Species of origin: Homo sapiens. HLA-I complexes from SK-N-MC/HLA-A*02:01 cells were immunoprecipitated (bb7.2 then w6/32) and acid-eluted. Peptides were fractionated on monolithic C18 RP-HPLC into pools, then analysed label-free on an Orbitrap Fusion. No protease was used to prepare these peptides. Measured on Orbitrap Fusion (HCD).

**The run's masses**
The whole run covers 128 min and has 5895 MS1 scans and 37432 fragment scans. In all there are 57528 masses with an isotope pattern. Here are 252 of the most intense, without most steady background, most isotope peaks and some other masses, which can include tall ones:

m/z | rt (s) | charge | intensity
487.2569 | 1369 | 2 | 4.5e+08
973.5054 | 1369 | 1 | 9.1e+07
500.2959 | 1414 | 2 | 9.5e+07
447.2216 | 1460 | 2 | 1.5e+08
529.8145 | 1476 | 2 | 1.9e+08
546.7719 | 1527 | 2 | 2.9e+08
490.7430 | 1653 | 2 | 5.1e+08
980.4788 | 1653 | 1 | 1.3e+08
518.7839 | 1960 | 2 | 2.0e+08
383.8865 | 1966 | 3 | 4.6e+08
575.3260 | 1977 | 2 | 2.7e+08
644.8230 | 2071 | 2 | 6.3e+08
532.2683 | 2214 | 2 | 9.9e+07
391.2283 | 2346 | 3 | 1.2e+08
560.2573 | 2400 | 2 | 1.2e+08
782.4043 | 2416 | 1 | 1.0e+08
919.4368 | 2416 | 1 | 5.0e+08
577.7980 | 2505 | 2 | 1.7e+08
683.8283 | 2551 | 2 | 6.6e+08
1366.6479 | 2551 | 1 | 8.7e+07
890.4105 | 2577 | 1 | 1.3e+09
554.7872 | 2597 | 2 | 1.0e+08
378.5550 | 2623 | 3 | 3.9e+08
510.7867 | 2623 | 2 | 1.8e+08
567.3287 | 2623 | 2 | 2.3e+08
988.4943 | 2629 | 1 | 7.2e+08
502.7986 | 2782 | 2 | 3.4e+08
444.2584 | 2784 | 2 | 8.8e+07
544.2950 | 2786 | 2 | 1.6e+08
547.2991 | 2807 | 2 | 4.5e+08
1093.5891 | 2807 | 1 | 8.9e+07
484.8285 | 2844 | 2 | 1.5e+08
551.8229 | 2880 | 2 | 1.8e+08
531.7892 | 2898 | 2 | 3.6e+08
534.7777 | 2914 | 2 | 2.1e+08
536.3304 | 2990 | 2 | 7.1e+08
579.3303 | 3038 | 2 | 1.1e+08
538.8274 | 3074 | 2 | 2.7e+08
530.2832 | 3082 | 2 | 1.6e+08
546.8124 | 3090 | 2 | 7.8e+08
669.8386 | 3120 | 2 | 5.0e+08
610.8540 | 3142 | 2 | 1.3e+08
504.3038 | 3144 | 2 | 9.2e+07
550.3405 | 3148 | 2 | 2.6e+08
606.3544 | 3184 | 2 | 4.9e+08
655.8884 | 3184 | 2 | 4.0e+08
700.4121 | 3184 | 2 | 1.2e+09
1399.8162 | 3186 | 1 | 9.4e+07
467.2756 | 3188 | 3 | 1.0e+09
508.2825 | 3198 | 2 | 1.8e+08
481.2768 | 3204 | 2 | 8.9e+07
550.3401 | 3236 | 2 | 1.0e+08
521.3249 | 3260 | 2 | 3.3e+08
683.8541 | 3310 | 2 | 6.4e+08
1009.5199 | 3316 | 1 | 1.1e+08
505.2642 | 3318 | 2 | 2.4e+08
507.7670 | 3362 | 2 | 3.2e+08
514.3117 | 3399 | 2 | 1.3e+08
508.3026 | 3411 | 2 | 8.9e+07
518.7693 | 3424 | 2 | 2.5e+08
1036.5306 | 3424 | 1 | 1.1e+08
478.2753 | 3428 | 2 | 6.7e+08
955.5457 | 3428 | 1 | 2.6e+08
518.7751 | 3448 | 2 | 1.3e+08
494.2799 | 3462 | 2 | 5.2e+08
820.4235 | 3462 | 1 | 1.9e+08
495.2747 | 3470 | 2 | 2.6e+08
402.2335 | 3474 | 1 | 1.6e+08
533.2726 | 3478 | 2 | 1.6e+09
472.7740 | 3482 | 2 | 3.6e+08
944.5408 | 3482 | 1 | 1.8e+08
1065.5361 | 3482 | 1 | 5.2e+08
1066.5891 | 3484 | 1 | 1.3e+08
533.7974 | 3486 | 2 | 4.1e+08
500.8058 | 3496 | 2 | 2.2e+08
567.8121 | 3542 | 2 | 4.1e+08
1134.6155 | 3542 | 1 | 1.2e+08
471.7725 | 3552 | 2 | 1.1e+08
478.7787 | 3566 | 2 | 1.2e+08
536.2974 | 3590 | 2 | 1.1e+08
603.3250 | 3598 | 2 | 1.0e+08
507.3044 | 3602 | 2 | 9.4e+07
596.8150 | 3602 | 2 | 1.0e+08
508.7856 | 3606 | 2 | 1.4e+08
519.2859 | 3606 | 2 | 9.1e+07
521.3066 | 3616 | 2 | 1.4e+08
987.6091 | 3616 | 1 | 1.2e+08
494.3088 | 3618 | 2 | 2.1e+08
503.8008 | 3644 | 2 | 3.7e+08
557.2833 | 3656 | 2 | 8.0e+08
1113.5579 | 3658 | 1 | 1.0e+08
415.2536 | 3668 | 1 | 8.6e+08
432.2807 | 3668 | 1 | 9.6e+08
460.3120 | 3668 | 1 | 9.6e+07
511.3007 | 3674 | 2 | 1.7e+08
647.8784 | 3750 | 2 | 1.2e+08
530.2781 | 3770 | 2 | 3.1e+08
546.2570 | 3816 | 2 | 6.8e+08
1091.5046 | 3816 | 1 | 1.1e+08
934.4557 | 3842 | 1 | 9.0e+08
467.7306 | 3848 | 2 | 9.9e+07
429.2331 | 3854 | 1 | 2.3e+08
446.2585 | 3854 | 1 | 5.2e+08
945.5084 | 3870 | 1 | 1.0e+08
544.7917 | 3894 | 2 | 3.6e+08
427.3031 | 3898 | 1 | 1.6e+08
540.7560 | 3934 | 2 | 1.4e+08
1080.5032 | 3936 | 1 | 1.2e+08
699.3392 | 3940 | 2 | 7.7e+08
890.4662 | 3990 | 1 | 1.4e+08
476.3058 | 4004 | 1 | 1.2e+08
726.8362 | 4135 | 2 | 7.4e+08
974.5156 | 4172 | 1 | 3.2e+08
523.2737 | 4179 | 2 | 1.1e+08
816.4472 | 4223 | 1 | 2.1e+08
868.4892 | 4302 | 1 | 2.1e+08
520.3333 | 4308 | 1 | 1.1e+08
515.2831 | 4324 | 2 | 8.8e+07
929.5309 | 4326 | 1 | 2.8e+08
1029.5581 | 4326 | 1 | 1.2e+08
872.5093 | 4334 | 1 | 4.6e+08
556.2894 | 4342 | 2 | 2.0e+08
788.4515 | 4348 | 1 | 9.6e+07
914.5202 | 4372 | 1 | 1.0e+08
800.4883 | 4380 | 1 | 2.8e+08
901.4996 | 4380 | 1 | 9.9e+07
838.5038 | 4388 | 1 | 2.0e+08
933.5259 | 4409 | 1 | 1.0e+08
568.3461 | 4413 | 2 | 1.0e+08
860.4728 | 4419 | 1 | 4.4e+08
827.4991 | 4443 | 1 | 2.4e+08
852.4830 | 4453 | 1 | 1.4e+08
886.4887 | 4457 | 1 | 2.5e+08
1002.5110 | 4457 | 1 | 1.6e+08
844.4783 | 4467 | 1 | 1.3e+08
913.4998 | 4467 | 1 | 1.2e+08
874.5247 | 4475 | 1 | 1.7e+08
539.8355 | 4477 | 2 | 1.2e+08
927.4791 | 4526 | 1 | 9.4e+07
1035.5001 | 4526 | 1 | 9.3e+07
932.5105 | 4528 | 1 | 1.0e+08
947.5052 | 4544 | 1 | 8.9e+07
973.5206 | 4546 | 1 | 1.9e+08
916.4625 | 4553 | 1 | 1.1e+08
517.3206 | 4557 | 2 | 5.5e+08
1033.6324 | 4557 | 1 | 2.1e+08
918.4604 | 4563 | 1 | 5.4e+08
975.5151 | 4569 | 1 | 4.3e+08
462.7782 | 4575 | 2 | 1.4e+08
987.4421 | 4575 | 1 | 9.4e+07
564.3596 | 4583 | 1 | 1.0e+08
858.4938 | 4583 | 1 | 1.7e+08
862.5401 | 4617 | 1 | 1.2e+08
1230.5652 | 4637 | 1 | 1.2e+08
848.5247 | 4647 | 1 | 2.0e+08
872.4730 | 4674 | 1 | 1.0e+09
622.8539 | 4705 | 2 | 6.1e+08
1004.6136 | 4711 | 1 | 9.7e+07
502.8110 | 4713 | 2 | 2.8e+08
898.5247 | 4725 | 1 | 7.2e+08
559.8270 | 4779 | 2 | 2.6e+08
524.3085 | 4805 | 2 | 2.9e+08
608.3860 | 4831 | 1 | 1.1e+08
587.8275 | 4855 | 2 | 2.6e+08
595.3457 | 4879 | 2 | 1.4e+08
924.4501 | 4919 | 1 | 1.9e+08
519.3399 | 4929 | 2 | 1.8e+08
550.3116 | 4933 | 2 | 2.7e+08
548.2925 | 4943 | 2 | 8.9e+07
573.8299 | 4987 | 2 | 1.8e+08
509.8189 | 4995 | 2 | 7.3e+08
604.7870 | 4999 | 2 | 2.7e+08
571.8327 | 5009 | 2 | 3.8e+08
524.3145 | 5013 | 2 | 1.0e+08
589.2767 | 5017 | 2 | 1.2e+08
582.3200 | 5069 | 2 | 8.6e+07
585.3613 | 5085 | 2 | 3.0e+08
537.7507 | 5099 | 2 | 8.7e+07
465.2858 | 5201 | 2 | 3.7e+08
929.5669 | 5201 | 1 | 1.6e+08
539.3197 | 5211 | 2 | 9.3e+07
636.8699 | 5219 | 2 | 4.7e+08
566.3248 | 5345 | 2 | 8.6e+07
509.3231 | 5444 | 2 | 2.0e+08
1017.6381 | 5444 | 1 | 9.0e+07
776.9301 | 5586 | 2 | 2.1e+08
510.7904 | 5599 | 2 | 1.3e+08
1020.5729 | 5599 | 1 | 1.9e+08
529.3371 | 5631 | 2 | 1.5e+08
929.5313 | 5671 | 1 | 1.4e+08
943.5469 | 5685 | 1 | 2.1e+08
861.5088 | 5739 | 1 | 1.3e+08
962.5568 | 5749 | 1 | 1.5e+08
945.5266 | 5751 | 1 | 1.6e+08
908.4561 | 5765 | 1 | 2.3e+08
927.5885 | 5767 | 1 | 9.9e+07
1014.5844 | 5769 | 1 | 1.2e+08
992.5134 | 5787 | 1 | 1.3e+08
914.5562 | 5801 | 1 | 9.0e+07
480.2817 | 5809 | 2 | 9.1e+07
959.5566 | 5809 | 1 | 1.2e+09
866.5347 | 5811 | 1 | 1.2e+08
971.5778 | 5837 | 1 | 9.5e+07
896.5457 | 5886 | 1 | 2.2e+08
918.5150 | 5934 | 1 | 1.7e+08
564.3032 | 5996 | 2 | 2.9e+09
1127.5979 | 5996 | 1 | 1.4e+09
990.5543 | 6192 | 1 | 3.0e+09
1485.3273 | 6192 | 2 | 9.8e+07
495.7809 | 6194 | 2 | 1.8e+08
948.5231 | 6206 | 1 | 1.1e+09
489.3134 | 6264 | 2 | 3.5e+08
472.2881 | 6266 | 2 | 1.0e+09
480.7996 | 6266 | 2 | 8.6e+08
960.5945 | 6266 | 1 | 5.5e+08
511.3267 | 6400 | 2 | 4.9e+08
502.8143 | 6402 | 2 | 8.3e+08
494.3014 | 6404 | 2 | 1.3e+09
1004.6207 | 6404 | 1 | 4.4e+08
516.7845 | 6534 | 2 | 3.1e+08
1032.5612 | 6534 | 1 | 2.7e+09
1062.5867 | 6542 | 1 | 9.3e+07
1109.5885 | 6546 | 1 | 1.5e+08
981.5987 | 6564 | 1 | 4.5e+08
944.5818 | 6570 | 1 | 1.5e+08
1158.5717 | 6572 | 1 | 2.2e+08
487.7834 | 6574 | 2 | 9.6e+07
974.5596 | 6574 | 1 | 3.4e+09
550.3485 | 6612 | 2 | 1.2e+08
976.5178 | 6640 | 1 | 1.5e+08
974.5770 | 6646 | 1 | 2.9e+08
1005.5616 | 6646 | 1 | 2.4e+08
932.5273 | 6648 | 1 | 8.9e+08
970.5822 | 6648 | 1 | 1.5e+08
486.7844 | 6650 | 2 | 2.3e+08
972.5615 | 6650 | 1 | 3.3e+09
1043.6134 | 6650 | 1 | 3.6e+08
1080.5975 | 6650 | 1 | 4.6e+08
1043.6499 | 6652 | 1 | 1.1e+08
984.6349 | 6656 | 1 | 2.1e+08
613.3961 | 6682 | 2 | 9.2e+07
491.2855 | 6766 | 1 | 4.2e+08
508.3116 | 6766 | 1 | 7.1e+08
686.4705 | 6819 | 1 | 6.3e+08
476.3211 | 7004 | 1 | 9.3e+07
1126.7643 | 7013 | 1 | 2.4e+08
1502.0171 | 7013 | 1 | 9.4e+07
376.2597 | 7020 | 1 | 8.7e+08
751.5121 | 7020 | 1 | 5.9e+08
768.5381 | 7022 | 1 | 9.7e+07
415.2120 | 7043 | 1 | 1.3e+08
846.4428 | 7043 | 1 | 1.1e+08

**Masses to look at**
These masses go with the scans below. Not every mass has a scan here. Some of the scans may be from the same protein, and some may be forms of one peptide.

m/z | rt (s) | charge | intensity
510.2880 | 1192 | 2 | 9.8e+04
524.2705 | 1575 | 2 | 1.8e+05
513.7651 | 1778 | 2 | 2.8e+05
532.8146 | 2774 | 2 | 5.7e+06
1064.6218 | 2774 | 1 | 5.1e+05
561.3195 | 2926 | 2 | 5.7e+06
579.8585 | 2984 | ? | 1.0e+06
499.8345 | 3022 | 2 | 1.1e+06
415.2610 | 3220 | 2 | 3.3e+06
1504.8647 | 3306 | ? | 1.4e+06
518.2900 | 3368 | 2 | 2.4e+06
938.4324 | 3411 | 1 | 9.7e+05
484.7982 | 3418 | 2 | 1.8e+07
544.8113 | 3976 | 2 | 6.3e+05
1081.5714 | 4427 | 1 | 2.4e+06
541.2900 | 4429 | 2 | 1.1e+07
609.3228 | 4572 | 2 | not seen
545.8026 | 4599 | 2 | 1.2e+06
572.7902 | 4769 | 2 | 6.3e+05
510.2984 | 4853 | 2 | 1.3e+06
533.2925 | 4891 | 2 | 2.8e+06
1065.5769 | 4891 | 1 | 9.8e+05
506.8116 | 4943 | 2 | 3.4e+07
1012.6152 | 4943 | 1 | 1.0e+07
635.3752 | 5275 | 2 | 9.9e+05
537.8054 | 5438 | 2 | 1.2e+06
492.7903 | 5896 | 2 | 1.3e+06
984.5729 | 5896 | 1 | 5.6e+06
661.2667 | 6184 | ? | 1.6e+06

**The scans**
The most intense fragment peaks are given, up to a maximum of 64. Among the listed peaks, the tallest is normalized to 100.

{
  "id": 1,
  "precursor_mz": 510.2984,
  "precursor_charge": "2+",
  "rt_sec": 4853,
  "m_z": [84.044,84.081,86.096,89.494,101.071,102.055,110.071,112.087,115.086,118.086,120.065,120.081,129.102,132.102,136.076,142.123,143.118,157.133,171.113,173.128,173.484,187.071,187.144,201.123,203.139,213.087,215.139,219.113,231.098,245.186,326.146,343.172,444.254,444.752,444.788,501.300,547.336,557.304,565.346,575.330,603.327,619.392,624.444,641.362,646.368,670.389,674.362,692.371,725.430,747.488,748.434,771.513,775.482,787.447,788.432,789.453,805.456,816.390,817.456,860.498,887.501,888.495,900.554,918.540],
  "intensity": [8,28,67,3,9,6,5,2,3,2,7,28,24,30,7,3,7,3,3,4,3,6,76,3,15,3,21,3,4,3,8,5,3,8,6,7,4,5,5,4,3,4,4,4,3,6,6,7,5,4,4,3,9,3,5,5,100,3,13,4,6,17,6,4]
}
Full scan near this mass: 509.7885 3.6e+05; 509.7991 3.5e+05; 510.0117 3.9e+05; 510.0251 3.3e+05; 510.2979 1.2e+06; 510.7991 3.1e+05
Peptide: TLGERIFAL
Certainty: confident, 99%
Also possible: -
From: Integrin alpha-1 (ITGA1, P56199)
Annotation: 132.102 = y1 | 203.139 = y2 | 619.392 = y5 | 748.434 = y6 | 805.456 = y7 | 918.540 = y8 | 215.139 = b2 | 557.304 = b5 | 670.389 = b6 | 817.456 = b7 | 888.495 = b8 | 444.752 = b8^2 | 787.447 = y7-18 | 788.432 = y7-17 | 187.144 = a2 | 860.498 = a8 | 143.118 = internal LG-28 | 171.113 = internal LG | 187.071 = internal GE | 219.113 = internal FA | 343.172 = internal GER | 84.044 = imm E-18 | 86.096 = imm L/I | 102.055 = imm E | 112.087 = imm R-17 | 120.081 = imm F

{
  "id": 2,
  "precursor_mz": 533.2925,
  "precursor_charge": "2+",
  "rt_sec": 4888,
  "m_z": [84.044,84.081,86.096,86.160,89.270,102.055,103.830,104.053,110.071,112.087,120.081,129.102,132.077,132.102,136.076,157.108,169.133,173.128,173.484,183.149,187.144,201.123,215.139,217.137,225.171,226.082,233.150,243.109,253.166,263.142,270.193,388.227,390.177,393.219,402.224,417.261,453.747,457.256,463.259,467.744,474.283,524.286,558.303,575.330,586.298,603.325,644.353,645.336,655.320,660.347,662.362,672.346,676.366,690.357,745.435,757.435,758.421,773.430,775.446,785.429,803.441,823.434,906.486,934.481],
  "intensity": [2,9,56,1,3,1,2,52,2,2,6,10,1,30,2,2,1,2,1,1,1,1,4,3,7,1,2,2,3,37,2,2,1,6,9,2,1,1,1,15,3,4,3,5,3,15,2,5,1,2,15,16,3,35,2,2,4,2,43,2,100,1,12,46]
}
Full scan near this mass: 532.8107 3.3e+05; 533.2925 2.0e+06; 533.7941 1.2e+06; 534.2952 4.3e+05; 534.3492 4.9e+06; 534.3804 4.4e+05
Peptide: RIFGESIMI
Certainty: confident, 99%
Also possible: -
From: Nucleoporin NUP35 (NUP35, Q8NFH5)
Annotation: 132.102 = y1 | 263.142 = y2 | 463.259 = y4 | 270.193 = b2 | 417.261 = b3 | 474.283 = b4 | 603.325 = b5 | 690.357 = b6 | 803.441 = b7 | 402.224 = b7^2 | 934.481 = b8 | 467.744 = b8^2 | 253.166 = b2-17 | 457.256 = b4-17 | 586.298 = b5-17 | 672.346 = b6-18 | 785.429 = b7-18 | 393.219 = b7-18^2 | 575.330 = a5 | 662.362 = a6 | 775.446 = a7 | 906.486 = a8 | 524.286 = precursor-18^2 | 173.128 = internal SI-28 | 201.123 = internal SI | 84.044 = imm E-18 | 86.096 = imm L/I | 102.055 = imm E | 104.053 = imm M | 112.087 = imm R-17 | 120.081 = imm F

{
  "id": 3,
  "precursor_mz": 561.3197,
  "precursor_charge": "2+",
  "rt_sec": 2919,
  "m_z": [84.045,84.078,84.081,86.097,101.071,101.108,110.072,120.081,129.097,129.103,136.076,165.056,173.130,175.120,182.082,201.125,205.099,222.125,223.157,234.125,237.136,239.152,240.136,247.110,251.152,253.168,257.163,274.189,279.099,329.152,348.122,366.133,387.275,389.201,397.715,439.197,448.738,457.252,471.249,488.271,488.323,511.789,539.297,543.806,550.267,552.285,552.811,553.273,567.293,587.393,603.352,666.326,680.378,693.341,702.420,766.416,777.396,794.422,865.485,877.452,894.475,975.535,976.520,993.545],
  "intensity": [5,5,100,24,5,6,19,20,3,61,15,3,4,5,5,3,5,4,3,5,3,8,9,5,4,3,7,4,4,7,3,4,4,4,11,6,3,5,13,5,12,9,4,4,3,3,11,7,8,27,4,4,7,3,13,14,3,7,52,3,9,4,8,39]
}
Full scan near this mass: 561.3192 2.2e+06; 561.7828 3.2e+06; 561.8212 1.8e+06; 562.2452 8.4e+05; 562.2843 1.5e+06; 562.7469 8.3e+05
Peptide: KQYDSILRV
Certainty: confident, 99%
Also possible: -
From: Calsyntenin-1 (CLSTN1, O94985)
Annotation: 274.189 = y2 | 387.275 = y3 | 587.393 = y5 | 702.420 = y6 | 865.485 = y7 | 993.545 = y8 | 257.163 = b2 | 975.535 = y8-18 | 976.520 = y8-17 | 488.271 = y8-18^2 | 239.152 = b2-18 | 240.136 = b2-17 | 101.108 = a1 | 552.811 = precursor-17^2 | 348.122 = internal YDS-18 | 366.133 = internal YDS | 84.045 = imm Q-17 | 84.081 = imm K-17 | 86.097 = imm L/I | 101.071 = imm Q | 136.076 = imm Y
Likely interfering peptide: KSDVHLNFY, charge 2, m/z 561.78; its peaks: 182.082 = y1 | 329.152 = y2 | 567.293 = b5 | 680.378 = b6 | 693.341 = y5 | 794.422 = b7

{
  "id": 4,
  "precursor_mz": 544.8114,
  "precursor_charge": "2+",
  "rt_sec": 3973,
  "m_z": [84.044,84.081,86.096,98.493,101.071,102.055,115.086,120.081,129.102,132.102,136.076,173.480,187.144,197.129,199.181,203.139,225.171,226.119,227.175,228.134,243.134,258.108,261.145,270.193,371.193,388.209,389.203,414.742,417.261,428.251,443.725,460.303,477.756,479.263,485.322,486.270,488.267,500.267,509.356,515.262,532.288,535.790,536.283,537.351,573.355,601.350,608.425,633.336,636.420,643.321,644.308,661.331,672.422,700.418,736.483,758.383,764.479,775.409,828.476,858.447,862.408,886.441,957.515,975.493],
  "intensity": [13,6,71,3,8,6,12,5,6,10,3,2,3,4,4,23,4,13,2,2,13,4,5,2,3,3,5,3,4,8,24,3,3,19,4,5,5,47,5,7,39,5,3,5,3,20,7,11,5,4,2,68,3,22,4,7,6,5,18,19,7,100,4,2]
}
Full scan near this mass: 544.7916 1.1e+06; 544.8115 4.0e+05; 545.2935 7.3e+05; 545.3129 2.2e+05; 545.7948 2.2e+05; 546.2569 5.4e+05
Peptide: RM(ox)ALLVQEL
Certainty: confident, 99%
Also possible: -
From: Steroid receptor RNA activator 1 (SRA1, Q9HD15)
Annotation: 132.102 = y1 | 261.145 = y2 | 389.203 = y3 | 488.267 = b4 | 601.350 = b5 | 700.418 = b6 | 828.476 = b7 | 414.742 = b7^2 | 957.515 = b8 | 479.263 = b8^2 | 243.134 = y2-18 | 371.193 = y3-18 | 537.351 = b5-64 | 636.420 = b6-64 | 764.479 = b7-64 | 573.355 = a5 | 672.422 = a6 | 84.044 = imm E-18 | 86.096 = imm L/I | 101.071 = imm Q | 102.055 = imm E
Likely interfering peptide: RLFDEPQLA, charge 2, m/z 544.79; its peaks: 203.139 = y2 | 270.193 = b2 | 417.261 = b3 | 428.251 = y4 | 532.288 = b4 | 661.331 = b5 | 758.383 = b6 | 886.441 = b7

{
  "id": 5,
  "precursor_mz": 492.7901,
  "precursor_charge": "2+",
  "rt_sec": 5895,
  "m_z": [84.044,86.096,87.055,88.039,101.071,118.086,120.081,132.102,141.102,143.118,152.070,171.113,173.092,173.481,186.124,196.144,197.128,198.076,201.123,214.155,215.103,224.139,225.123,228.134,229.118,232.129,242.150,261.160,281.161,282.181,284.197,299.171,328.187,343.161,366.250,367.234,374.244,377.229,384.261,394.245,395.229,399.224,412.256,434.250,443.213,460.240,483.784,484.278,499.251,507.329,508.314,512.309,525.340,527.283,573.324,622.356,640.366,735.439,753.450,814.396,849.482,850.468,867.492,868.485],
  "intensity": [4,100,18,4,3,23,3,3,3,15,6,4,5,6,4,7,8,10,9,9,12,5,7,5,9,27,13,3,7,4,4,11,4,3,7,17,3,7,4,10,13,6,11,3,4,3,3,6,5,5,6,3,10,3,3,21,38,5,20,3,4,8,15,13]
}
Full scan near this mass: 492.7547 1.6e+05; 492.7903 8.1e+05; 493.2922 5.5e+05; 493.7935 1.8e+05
Peptide: QLGIIDINV
Certainty: confident, 99%
Also possible: -
From: Lariat debranching enzyme (DBR1, Q9UK59)
Annotation: 118.086 = y1 | 232.129 = y2 | 460.240 = y4 | 573.324 = y5 | 242.150 = b2 | 299.171 = b3 | 412.256 = b4 | 525.340 = b5 | 640.366 = b6 | 753.450 = b7 | 867.492 = b8 | 215.103 = y2-17 | 328.187 = y3-17 | 443.213 = y4-17 | 224.139 = b2-18 | 225.123 = b2-17 | 281.161 = b3-18 | 394.245 = b4-18 | 395.229 = b4-17 | 507.329 = b5-18 | 508.314 = b5-17 | 622.356 = b6-18 | 735.439 = b7-18 | 849.482 = b8-18 | 850.468 = b8-17 | 101.071 = a1 | 214.155 = a2 | 384.261 = a4 | 483.784 = precursor-18^2 | 484.278 = precursor-17^2 | 143.118 = internal LG-28 | 171.113 = internal LG | 201.123 = internal ID-28 | 228.134 = internal IN | 229.118 = internal ID | 284.197 = internal LGI | 343.161 = internal DIN | 399.224 = internal GIID | 84.044 = imm Q-17 | 86.096 = imm L/I | 87.055 = imm N | 88.039 = imm D

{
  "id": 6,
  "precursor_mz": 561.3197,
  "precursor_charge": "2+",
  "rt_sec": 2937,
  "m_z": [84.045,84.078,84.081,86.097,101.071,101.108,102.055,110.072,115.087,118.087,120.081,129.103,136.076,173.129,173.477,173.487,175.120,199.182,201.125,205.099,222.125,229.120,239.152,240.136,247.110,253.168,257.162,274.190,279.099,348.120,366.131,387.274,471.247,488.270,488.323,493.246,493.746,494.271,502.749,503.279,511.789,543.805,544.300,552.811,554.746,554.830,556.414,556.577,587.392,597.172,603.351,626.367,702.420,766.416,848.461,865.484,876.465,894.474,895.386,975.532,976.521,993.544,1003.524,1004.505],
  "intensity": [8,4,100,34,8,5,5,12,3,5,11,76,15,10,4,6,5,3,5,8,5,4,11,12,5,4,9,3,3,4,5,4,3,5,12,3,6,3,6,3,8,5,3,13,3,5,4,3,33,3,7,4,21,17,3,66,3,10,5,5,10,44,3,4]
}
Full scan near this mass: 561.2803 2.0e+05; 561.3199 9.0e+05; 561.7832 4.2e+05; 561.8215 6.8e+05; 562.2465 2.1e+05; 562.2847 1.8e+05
The same precursor as scan 3 and at about the same time. Shared peaks include that scan's b2, y2, y3, y5, y6, y7 and y8.
Peptide: KQYDSILRV
Certainty: confident, 99%
Also possible: -
From: Calsyntenin-1 (CLSTN1, O94985)
Annotation: 118.087 = y1 | 274.190 = y2 | 387.274 = y3 | 587.392 = y5 | 702.420 = y6 | 865.484 = y7 | 993.544 = y8 | 257.162 = b2 | 848.461 = b7 | 975.532 = y8-18 | 976.521 = y8-17 | 488.270 = y8-18^2 | 239.152 = b2-18 | 240.136 = b2-17 | 494.271 = b8-17^2 | 101.108 = a1 | 552.811 = precursor-17^2 | 173.129 = internal SI-28 | 201.125 = internal SI | 279.099 = internal YD | 348.120 = internal YDS-18 | 366.131 = internal YDS | 84.045 = imm Q-17 | 84.081 = imm K-17 | 86.097 = imm L/I | 101.071 = imm Q | 136.076 = imm Y

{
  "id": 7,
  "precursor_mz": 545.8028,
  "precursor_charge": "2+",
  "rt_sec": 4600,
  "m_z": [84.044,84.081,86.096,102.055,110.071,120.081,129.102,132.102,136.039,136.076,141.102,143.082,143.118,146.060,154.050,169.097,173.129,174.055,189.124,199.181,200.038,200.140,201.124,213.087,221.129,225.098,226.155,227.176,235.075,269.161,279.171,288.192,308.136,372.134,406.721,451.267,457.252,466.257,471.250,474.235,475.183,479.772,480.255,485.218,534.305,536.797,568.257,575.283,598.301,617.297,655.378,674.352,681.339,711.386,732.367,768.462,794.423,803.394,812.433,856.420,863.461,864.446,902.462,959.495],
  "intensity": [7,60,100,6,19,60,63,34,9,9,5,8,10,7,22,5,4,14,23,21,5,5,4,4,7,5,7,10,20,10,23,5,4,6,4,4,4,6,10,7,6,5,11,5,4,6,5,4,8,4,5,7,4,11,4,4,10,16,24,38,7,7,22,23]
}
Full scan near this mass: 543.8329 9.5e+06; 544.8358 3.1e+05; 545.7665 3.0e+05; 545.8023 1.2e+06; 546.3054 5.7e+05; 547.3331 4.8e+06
Peptide: LLSHM(ox)ITFL
Certainty: confident, 99%
Also possible: -
From: Phosphoinositide 3-kinase regulatory subunit 4 (PIK3R4, Q99570)
Annotation: 132.102 = y1 | 279.171 = y2 | 227.176 = b2 | 451.267 = b4 | 598.301 = b5 | 711.386 = b6 | 812.433 = b7 | 406.721 = b7^2 | 959.495 = b8 | 480.255 = b8^2 | 534.305 = b5-64 | 794.423 = b7-18 | 471.250 = b8-18^2 | 199.181 = a2 | 536.797 = precursor-18^2 | 173.129 = internal LS-28 | 201.124 = internal LS | 225.098 = internal SH | 372.134 = internal SHM(ox) | 485.218 = internal LSHM(ox) | 86.096 = imm L/I | 110.071 = imm H | 120.081 = imm F

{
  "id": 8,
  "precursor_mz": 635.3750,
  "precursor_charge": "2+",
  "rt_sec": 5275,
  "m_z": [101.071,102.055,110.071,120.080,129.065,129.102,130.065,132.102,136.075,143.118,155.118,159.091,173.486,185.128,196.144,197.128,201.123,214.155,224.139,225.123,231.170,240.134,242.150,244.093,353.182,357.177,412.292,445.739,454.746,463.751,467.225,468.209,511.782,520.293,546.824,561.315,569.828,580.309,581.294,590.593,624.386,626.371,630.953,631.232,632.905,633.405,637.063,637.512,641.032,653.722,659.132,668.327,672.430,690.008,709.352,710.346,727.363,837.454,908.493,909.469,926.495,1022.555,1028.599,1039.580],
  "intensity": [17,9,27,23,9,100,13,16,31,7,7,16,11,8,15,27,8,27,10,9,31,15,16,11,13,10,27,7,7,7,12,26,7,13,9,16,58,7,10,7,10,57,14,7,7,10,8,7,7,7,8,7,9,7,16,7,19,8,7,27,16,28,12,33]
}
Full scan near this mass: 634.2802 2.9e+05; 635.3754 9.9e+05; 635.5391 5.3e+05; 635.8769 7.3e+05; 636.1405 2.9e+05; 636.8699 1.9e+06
Peptide: QLQDLEKALVL
Certainty: confident, 99%
Also possible: -
From: Midasin (MDN1, Q9NU22)
Annotation: 132.102 = y1 | 231.170 = y2 | 672.430 = y6 | 1028.599 = y9 | 242.150 = b2 | 727.363 = b6 | 926.495 = b8 | 463.751 = b8^2 | 1039.580 = b9 | 520.293 = b9^2 | 569.828 = b10^2 | 224.139 = b2-18 | 225.123 = b2-17 | 353.182 = b3-17 | 467.225 = b4-18 | 468.209 = b4-17 | 580.309 = b5-18 | 581.294 = b5-17 | 709.352 = b6-18 | 837.454 = b7-18 | 908.493 = b8-18 | 909.469 = b8-17 | 454.746 = b8-18^2 | 1022.555 = b9-17 | 511.782 = b9-17^2 | 561.315 = b10-17^2 | 101.071 = a1 | 214.155 = a2 | 626.371 = precursor-18^2 | 185.128 = internal AL | 244.093 = internal QD | 357.177 = internal LQD | 412.292 = internal KALV | 102.055 = imm E

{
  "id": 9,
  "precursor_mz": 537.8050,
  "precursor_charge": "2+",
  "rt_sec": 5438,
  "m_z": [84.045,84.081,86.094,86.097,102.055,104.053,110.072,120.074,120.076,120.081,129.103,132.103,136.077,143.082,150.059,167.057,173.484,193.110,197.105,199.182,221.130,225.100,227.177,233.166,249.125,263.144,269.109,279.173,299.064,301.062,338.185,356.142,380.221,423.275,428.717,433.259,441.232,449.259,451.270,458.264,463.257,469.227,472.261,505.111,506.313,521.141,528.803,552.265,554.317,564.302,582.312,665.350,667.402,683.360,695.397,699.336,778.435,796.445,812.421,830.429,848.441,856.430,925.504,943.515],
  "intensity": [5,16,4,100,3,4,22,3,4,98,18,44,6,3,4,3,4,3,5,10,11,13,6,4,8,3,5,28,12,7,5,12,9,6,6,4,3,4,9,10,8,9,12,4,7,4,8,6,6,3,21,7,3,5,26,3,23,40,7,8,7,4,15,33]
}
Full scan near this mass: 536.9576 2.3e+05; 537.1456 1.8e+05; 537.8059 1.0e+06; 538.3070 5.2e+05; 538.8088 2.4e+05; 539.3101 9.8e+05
Against scan 7, the neutral mass is about 16.00 Da lighter. The peaks in common include scan 7's b2, b4, y1 and y2. Shifted by that mass, divided by the ion's charge: that scan's b5 to 582.312, b6 to 695.397, b7 to 796.445, b8 to 943.515, b8^2 to 472.261.
Peptide: LLSHMITFL
Certainty: confident, 99%
Also possible: -
From: Phosphoinositide 3-kinase regulatory subunit 4 (PIK3R4, Q99570)
Annotation: 132.103 = y1 | 279.173 = y2 | 380.221 = y3 | 848.441 = y7 | 227.177 = b2 | 451.270 = b4 | 582.312 = b5 | 695.397 = b6 | 796.445 = b7 | 943.515 = b8 | 472.261 = b8^2 | 830.429 = y7-18 | 433.259 = b4-18 | 564.302 = b5-18 | 778.435 = b7-18 | 925.504 = b8-18 | 463.257 = b8-18^2 | 199.182 = a2 | 423.275 = a4 | 554.317 = a5 | 667.402 = a6 | 528.803 = precursor-18^2 | 197.105 = internal SH-28 | 221.130 = internal TF-28 | 225.100 = internal SH | 249.125 = internal TF | 269.109 = internal HM | 338.185 = internal LSH | 356.142 = internal SHM | 469.227 = internal LSHM | 86.097 = imm L/I | 104.053 = imm M | 110.072 = imm H | 120.081 = imm F

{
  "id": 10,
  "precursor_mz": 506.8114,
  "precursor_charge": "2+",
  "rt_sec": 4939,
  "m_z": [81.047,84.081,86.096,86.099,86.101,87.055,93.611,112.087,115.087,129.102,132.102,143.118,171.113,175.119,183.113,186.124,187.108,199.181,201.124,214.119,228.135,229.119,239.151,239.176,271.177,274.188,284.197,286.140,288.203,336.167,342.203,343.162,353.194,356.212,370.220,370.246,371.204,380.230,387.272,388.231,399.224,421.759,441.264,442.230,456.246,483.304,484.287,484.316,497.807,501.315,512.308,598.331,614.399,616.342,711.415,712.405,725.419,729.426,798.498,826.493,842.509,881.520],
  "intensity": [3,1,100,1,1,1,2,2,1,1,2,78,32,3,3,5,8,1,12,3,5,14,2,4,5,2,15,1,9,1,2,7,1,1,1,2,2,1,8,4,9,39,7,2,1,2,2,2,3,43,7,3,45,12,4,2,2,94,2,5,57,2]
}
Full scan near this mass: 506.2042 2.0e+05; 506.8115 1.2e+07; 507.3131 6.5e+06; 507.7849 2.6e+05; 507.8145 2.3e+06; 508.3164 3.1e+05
Peptide: GIIDINVRL
Certainty: confident, 99%
Also possible: -
From: Lariat debranching enzyme (DBR1, Q9UK59)
Annotation: 132.102 = y1 | 288.203 = y2 | 387.272 = y3 | 501.315 = y4 | 614.399 = y5 | 729.426 = y6 | 842.509 = y7 | 421.759 = y7^2 | 171.113 = b2 | 284.197 = b3 | 399.224 = b4 | 512.308 = b5 | 725.419 = b7 | 881.520 = b8 | 441.264 = b8^2 | 271.177 = y2-17 | 370.246 = y3-17 | 483.304 = y4-18 | 484.287 = y4-17 | 711.415 = y6-18 | 712.405 = y6-17 | 356.212 = y6-18^2 | 143.118 = a2 | 484.316 = a5 | 497.807 = precursor-18^2 | 186.124 = internal NV-28 | 201.124 = internal ID-28 | 214.119 = internal NV | 228.135 = internal IN | 229.119 = internal ID | 342.203 = internal IID | 343.162 = internal DIN | 370.220 = internal NVR | 442.230 = internal DINV | 456.246 = internal IDIN | 86.096 = imm L/I | 87.055 = imm N | 112.087 = imm R-17

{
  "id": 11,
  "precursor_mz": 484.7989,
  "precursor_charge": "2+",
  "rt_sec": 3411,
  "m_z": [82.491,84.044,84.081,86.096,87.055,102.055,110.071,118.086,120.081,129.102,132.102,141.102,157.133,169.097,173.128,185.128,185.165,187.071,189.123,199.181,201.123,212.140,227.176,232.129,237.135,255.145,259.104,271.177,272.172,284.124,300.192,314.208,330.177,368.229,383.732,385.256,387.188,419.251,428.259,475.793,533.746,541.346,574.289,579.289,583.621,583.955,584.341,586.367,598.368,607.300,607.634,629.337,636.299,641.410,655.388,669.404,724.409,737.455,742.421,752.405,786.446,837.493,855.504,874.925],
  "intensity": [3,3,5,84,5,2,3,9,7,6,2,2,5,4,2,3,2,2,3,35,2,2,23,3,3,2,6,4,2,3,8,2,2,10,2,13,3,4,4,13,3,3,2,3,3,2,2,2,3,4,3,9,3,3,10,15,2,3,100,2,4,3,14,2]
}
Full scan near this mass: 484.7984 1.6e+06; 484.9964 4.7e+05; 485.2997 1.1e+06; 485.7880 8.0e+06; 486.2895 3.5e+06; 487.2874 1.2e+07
Peptide: LLSRAGPAAL
Certainty: leaning, 70%
Also possible: LLSRAGAPAL - doubtful, 30%
From: Glutamate dehydrogenase 1, mitochondrial (GLUD1, P00367), if the peptide is right
Annotation (top candidate): 132.102 = y1 | 655.388 = y7 | 742.421 = y8 | 855.504 = y9 | 227.176 = b2 | 314.208 = b3 | 541.346 = b5 | 271.177 = b5^2 | 598.368 = b6 | 383.732 = b8^2 | 837.493 = b9 | 419.251 = b9^2 | 185.128 = y2-18 | 724.409 = y8-18 | 199.181 = a2 | 475.793 = precursor-18^2 | 141.102 = internal PA-28 | 169.097 = internal PA | 173.128 = internal LS-28 | 201.123 = internal LS | 428.259 = internal LSRA | 86.096 = imm L/I

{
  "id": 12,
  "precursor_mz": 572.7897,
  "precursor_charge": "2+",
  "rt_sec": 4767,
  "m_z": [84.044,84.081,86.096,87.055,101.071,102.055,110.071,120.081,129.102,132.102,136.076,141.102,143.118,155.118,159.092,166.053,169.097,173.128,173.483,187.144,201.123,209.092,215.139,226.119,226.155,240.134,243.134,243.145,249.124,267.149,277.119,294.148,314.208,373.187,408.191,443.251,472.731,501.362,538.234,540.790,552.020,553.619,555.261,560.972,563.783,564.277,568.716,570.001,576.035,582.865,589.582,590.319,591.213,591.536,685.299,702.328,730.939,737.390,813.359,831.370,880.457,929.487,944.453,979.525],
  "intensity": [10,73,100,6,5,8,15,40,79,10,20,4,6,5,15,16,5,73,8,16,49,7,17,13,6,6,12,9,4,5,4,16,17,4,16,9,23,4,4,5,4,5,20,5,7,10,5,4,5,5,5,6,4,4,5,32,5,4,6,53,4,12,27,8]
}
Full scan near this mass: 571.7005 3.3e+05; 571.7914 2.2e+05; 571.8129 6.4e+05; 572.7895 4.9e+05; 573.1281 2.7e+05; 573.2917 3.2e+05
Peptide: SLIEFFNKM(ox)
Certainty: confident, 99%
Also possible: -
From: Retinoblastoma-like protein 2 (RBL2, Q08999)
Annotation: 166.053 = y1 | 294.148 = y2 | 408.191 = y3 | 555.261 = y4 | 702.328 = y5 | 831.370 = y6 | 944.453 = y7 | 472.731 = y7^2 | 201.123 = b2 | 314.208 = b3 | 443.251 = b4 | 590.319 = b5 | 737.390 = b6 | 979.525 = b8 | 277.119 = y2-17 | 538.234 = y4-17 | 685.299 = y5-17 | 813.359 = y6-18 | 880.457 = y7-64 | 173.128 = a2 | 540.790 = precursor-64^2 | 563.783 = precursor-18^2 | 564.277 = precursor-17^2 | 215.139 = internal IE-28 | 243.134 = internal IE | 243.145 = internal NK | 84.044 = imm E-18 | 84.081 = imm K-17 | 86.096 = imm L/I | 87.055 = imm N | 102.055 = imm E | 120.081 = imm F

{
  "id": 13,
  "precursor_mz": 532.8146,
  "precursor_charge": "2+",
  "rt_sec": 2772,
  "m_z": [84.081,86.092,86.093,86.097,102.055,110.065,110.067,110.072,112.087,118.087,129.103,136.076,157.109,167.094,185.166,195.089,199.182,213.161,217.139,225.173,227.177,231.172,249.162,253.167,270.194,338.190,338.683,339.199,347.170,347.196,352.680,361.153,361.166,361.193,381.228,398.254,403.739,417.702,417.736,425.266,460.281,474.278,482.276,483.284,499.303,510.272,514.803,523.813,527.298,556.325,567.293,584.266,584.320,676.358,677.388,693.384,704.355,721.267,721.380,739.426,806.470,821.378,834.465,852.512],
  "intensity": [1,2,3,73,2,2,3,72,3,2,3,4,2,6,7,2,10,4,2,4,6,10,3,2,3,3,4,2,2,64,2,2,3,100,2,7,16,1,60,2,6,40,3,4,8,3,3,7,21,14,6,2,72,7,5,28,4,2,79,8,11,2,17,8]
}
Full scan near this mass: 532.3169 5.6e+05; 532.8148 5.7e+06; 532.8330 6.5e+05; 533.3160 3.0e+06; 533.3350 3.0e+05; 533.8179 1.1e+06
Peptide: RLQEGHLLV
Certainty: confident, 99%
Also possible: -
From: Receptor-type tyrosine-protein phosphatase U (PTPRU, Q92729)
Annotation: 118.087 = y1 | 231.172 = y2 | 270.194 = b2 | 398.254 = b3 | 527.298 = b4 | 584.320 = b5 | 721.380 = b6 | 361.193 = b6^2 | 834.465 = b7 | 417.736 = b7^2 | 474.278 = b8^2 | 213.161 = y2-18 | 253.167 = b2-17 | 381.228 = b3-17 | 510.272 = b4-17 | 567.293 = b5-17 | 704.355 = b6-17 | 352.680 = b6-17^2 | 499.303 = a4 | 556.325 = a5 | 693.384 = a6 | 806.470 = a7 | 523.813 = precursor-18^2 | 167.094 = internal GH-28 | 195.089 = internal GH | 199.182 = internal LL-28 | 227.177 = internal LL | 86.097 = imm L/I | 102.055 = imm E | 110.072 = imm H | 112.087 = imm R-17

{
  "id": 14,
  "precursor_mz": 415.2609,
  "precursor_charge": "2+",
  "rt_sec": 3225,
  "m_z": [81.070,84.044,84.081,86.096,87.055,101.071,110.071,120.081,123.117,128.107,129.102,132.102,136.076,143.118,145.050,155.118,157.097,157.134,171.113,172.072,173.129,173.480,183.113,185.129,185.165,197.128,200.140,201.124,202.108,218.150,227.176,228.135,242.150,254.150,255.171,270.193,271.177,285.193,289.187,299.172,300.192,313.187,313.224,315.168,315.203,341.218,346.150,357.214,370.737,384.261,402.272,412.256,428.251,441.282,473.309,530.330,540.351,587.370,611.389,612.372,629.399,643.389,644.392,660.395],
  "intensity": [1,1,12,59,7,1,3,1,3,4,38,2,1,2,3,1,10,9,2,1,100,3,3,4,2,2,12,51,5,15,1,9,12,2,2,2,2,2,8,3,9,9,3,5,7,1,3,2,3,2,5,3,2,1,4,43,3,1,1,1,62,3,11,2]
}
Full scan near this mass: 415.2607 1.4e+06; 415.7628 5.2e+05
Peptide: SLVGALAKA
Certainty: confident, 99%
Also possible: -
From: Midasin (MDN1, Q9NU22)
Annotation: 218.150 = y2 | 289.187 = y3 | 402.272 = y4 | 473.309 = y5 | 530.330 = y6 | 629.399 = y7 | 315.203 = y7^2 | 201.124 = b2 | 300.192 = b3 | 357.214 = b4 | 428.251 = b5 | 612.372 = b7 | 370.737 = b8^2 | 200.140 = y2-18 | 271.177 = y3-18 | 384.261 = y4-18 | 183.113 = b2-18 | 173.129 = a2 | 129.102 = internal VG-28 | 157.097 = internal VG | 157.134 = internal AL-28 | 185.129 = internal AL | 228.135 = internal VGA | 242.150 = internal GAL | 313.187 = internal GALA | 313.224 = internal LAK | 341.218 = internal LVGA | 84.081 = imm K-17 | 86.096 = imm L/I

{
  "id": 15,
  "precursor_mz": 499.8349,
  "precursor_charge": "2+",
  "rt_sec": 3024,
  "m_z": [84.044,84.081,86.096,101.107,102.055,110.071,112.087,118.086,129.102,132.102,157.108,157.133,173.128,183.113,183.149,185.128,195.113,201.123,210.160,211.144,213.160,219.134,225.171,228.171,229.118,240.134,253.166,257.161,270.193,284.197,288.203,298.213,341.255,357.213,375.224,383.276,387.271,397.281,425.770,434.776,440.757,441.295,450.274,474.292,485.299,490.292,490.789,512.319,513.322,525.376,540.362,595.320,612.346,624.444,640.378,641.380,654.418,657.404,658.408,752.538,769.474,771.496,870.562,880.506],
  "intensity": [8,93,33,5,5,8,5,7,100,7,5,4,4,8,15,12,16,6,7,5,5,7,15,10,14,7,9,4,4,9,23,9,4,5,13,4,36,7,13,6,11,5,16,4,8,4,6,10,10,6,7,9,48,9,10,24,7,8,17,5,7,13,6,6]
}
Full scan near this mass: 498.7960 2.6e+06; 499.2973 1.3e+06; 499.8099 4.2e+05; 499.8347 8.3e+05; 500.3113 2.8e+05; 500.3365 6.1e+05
Peptide: KVLALVKEV
Certainty: confident, 99%
Also possible: -
From: Phosphoinositide 3-kinase regulatory subunit 4 (PIK3R4, Q99570)
Annotation: 118.086 = y1 | 375.224 = y3 | 474.292 = y4 | 658.408 = y6 | 771.496 = y7 | 870.562 = y8 | 228.171 = b2 | 341.255 = b3 | 525.376 = b5 | 624.444 = b6 | 752.538 = b7 | 441.295 = b8^2 | 229.118 = y2-18 | 357.213 = y3-18 | 210.160 = b2-18 | 211.144 = b2-17 | 101.107 = a1 | 284.197 = internal VLA | 298.213 = internal LAL | 397.281 = internal VLAL | 84.044 = imm E-18 | 84.081 = imm K-17 | 86.096 = imm L/I | 102.055 = imm E

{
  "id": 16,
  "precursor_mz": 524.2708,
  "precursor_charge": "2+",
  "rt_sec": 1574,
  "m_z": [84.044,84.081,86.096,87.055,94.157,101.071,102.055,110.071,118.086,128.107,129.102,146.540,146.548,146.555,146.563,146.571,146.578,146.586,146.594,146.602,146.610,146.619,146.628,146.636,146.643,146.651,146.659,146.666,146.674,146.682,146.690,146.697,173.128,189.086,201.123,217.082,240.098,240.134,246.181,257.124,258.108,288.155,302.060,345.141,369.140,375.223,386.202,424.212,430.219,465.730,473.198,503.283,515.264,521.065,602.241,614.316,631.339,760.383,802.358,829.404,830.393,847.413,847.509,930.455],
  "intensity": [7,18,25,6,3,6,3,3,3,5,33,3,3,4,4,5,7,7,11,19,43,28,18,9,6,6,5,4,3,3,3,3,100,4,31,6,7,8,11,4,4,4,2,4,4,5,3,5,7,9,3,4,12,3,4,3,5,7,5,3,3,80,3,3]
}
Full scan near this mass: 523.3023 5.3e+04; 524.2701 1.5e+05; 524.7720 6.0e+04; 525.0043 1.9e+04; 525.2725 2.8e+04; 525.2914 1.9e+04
Peptide: SLSEQQEKV
Certainty: confident, 99%
Also possible: -
From: Protein bicaudal D homolog 2 (BICD2, Q8TD16)
Annotation: 118.086 = y1 | 246.181 = y2 | 375.223 = y3 | 503.283 = y4 | 631.339 = y5 | 760.383 = y6 | 847.413 = y7 | 424.212 = y7^2 | 201.123 = b2 | 288.155 = b3 | 802.358 = b7 | 930.455 = b8 | 465.730 = b8^2 | 614.316 = y5-17 | 829.404 = y7-18 | 830.393 = y7-17 | 173.128 = a2 | 515.264 = precursor-18^2 | 189.086 = internal SE-28 | 217.082 = internal SE | 240.098 = internal EQ-18 | 257.124 = internal QQ | 258.108 = internal EQ | 345.141 = internal SEQ | 386.202 = internal QEK | 473.198 = internal SEQQ | 84.044 = imm E-18 | 84.081 = imm K-17 | 86.096 = imm L/I | 101.071 = imm Q | 102.055 = imm E

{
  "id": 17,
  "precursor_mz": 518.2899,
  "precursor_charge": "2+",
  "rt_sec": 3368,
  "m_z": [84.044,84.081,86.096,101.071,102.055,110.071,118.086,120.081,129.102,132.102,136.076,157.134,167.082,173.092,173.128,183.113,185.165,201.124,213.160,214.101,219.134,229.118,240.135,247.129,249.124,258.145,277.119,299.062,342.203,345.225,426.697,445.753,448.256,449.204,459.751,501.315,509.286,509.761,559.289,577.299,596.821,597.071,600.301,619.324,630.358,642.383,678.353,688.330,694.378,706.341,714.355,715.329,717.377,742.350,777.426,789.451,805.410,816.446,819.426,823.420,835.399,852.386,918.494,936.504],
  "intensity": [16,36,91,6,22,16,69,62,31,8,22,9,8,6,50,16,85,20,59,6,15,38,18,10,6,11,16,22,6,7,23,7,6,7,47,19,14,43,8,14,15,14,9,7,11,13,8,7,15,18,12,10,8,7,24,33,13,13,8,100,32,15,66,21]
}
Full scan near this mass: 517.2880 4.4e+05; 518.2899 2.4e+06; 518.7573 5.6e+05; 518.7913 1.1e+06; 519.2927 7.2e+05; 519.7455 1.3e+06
Peptide: VLEKTAFEV
Certainty: confident, 99%
Also possible: -
From: Ankyrin repeat and SAM domain-containing protein 6 (ANKS6, Q68DC2)
Annotation: 118.086 = y1 | 247.129 = y2 | 694.378 = y6 | 823.420 = y7 | 936.504 = y8 | 213.160 = b2 | 342.203 = b3 | 642.383 = b6 | 789.451 = b7 | 918.494 = b8 | 459.751 = b8^2 | 229.118 = y2-18 | 805.410 = y7-18 | 185.165 = a2 | 509.286 = precursor-18^2 | 173.092 = internal TA | 240.135 = internal EK-18 | 249.124 = internal FE-28 | 258.145 = internal EK | 277.119 = internal FE | 448.256 = internal KTAF | 449.204 = internal TAFE | 84.044 = imm E-18 | 84.081 = imm K-17 | 86.096 = imm L/I | 102.055 = imm E | 120.081 = imm F

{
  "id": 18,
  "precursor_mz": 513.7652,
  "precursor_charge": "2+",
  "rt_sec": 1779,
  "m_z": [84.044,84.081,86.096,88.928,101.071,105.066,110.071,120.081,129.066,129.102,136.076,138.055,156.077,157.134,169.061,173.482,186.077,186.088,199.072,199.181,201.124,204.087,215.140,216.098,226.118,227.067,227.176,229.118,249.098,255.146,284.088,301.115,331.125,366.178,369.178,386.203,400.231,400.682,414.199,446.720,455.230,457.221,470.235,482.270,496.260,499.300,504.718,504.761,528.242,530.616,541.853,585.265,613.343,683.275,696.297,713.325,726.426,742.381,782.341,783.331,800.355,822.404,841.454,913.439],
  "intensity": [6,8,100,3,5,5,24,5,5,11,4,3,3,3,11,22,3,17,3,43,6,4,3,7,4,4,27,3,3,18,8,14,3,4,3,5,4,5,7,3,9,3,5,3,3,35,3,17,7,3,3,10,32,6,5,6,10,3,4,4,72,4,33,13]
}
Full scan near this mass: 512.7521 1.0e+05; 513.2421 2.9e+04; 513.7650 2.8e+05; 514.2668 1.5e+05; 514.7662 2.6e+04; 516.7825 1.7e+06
Peptide: ILSQDSQHV
Certainty: confident, 99%
Also possible: -
From: Centrosomal protein of 162 kDa (CEP162, Q5TB80)
Annotation: 255.146 = y2 | 470.235 = y4 | 585.265 = y5 | 713.325 = y6 | 800.355 = y7 | 400.682 = y7^2 | 913.439 = y8 | 457.221 = y8^2 | 227.176 = b2 | 455.230 = b8^2 | 366.178 = y3-17 | 696.297 = y6-17 | 782.341 = y7-18 | 783.331 = y7-17 | 199.181 = a2 | 504.761 = precursor-18^2 | 201.124 = internal LS | 216.098 = internal SQ | 331.125 = internal SQD | 84.044 = imm Q-17 | 86.096 = imm L/I | 101.071 = imm Q | 110.071 = imm H

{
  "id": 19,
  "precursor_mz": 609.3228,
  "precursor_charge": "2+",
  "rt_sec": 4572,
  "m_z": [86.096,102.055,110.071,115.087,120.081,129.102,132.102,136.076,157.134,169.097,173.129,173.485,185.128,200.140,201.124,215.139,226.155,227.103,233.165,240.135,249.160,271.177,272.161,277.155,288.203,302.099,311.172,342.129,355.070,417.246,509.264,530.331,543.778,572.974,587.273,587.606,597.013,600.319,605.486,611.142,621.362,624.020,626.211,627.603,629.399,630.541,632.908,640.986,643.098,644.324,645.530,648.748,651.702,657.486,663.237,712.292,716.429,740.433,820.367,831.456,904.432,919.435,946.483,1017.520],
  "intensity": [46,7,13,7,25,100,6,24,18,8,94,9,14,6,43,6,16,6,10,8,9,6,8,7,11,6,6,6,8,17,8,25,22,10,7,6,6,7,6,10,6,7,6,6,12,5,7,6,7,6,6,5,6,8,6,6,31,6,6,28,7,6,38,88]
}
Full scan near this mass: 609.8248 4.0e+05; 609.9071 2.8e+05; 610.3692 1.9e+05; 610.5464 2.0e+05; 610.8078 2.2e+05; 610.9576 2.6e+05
Peptide: SLADDSVLERL
Certainty: confident, 99%
Also possible: -
From: Midasin (MDN1, Q9NU22)
Annotation: 132.102 = y1 | 288.203 = y2 | 417.246 = y3 | 530.331 = y4 | 629.399 = y5 | 716.429 = y6 | 831.456 = y7 | 946.483 = y8 | 1017.520 = y9 | 509.264 = y9^2 | 201.124 = b2 | 272.161 = b3 | 543.778 = b10^2 | 271.177 = y2-17 | 173.129 = a2 | 600.319 = precursor-18^2 | 157.134 = internal LA-28 | 185.128 = internal LA | 302.099 = internal ADD | 86.096 = imm L/I | 102.055 = imm E

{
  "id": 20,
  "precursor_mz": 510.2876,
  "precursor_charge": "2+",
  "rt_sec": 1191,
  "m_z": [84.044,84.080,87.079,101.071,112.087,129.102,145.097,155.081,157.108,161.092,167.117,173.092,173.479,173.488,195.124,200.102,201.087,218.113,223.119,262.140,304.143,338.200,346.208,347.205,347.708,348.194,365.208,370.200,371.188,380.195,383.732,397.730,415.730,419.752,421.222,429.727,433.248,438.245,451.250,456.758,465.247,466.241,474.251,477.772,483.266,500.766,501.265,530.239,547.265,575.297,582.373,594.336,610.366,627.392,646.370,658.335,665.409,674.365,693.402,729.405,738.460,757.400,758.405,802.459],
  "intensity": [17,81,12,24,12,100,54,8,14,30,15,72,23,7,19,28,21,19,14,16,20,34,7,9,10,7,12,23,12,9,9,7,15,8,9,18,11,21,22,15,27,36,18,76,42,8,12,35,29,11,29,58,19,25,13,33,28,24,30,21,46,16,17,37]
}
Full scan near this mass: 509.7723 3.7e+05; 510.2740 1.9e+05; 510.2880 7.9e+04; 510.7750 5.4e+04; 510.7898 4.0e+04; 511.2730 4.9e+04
Peptide: RM(ox)VATVKQA
Certainty: fairly confident, 90%
Also possible: -
From: Protein-lysine N-trimethyltransferase SMYD5 (SMYD5, Q6GMV2)
Annotation: 218.113 = y2 | 346.208 = y3 | 304.143 = b2 | 474.251 = b4 | 575.297 = b5 | 674.365 = b6 | 802.459 = b7 | 200.102 = y2-18 | 201.087 = y2-17 | 610.366 = b6-64 | 738.460 = b7-64 | 456.758 = b8-18^2 | 646.370 = a6 | 84.044 = imm Q-17 | 84.080 = imm K-17 | 101.071 = imm Q | 112.087 = imm R-17

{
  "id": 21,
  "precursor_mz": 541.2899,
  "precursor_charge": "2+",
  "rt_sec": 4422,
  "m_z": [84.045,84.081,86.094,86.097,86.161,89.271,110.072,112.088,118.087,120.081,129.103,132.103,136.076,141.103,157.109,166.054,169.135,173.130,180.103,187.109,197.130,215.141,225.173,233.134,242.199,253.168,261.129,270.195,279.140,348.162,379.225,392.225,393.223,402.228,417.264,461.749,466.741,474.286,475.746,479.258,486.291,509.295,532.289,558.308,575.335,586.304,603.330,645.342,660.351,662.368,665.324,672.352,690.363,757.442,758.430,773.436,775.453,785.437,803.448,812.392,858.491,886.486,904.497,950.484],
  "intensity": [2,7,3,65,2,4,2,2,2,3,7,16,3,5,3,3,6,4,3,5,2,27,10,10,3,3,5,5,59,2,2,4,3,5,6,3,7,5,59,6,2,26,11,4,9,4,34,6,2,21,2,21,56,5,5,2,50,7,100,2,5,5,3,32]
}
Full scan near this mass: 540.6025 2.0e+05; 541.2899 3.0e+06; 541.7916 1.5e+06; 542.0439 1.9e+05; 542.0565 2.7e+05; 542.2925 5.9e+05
Compared with scan 2, the neutral mass is about 15.99 Da heavier. Shared peaks include that scan's b2, b3, b4, b5, b6, b7, b7^2 and y1. Shifted by that mass, divided by the ion's charge: scan 2's b8 to 950.484, b8^2 to 475.746, y2 to 279.140, y4 to 479.258.
Peptide: RIFGESIM(ox)I
Certainty: confident, 99%
Also possible: -
From: Nucleoporin NUP35 (NUP35, Q8NFH5)
Annotation: 132.103 = y1 | 279.140 = y2 | 392.225 = y3 | 479.258 = y4 | 665.324 = y6 | 812.392 = y7 | 270.195 = b2 | 417.264 = b3 | 474.286 = b4 | 603.330 = b5 | 690.363 = b6 | 803.448 = b7 | 402.228 = b7^2 | 950.484 = b8 | 475.746 = b8^2 | 215.141 = y2-64 | 261.129 = y2-18 | 253.168 = b2-17 | 586.304 = b5-17 | 672.352 = b6-18 | 785.437 = b7-18 | 393.223 = b7-18^2 | 886.486 = b8-64 | 466.741 = b8-18^2 | 242.199 = a2 | 575.335 = a5 | 662.368 = a6 | 775.453 = a7 | 509.295 = precursor-64^2 | 532.289 = precursor-18^2 | 348.162 = internal SIM(ox) | 84.045 = imm E-18 | 86.097 = imm L/I | 112.088 = imm R-17 | 120.081 = imm F

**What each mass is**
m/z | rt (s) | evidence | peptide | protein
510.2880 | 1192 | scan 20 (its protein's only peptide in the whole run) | RM(ox)VATVKQA | SMYD5 (rests on one peptide)
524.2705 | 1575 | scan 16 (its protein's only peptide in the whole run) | SLSEQQEKV | BICD2 (rests on one peptide)
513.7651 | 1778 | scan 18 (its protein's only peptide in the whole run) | ILSQDSQHV | CEP162 (rests on one peptide)
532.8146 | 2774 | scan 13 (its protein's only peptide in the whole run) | RLQEGHLLV | PTPRU (rests on one peptide)
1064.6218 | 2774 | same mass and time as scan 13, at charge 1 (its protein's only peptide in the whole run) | RLQEGHLLV | PTPRU (rests on one peptide)
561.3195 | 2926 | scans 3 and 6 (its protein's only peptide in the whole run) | KQYDSILRV | CLSTN1 (rests on one peptide)
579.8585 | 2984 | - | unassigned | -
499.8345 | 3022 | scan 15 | KVLALVKEV | PIK3R4
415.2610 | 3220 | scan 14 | SLVGALAKA | MDN1
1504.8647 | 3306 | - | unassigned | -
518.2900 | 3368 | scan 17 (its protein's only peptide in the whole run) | VLEKTAFEV | ANKS6 (rests on one peptide)
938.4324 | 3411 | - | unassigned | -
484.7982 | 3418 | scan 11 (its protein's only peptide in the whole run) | LLSRAGPAAL (uncertain) | GLUD1, if the peptide is right (rests on one peptide)
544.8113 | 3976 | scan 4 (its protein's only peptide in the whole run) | RM(ox)ALLVQEL | SRA1 (rests on one peptide)
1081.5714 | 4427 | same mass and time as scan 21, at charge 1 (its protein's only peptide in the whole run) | RIFGESIM(ox)I | NUP35 (rests on one peptide)
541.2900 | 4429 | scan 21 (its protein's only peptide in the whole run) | RIFGESIM(ox)I | NUP35 (rests on one peptide)
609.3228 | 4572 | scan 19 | SLADDSVLERL | MDN1
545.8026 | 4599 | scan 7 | LLSHM(ox)ITFL | PIK3R4
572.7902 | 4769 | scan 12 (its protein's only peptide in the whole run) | SLIEFFNKM(ox) | RBL2 (rests on one peptide)
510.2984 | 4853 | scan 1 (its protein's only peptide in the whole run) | TLGERIFAL | ITGA1 (rests on one peptide)
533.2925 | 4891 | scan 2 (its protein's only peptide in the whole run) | RIFGESIMI | NUP35 (rests on one peptide)
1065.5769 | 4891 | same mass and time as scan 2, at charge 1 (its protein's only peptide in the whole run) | RIFGESIMI | NUP35 (rests on one peptide)
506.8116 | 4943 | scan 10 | GIIDINVRL | DBR1
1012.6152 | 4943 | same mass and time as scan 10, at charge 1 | GIIDINVRL | DBR1
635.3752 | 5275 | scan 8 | QLQDLEKALVL | MDN1
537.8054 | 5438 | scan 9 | LLSHMITFL | PIK3R4
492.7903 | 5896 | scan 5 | QLGIIDINV | DBR1
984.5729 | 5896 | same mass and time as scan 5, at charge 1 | QLGIIDINV | DBR1
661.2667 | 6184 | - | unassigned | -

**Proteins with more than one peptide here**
- Scans 5 and 10: 2 peptides of Lariat debranching enzyme (DBR1, Q9UK59). These scans cover residues 373-383 of its 544 residues.
- Scans 7, 9 and 15: 2 peptides of Phosphoinositide 3-kinase regulatory subunit 4 (PIK3R4, Q99570). These scans cover residues 443-451 and 577-585 of its 1358 residues.
- Scans 8, 14 and 19: 3 peptides of Midasin (MDN1, Q9NU22). These scans cover residues 227-237, 1471-1481 and 1761-1769 of its 5596 residues.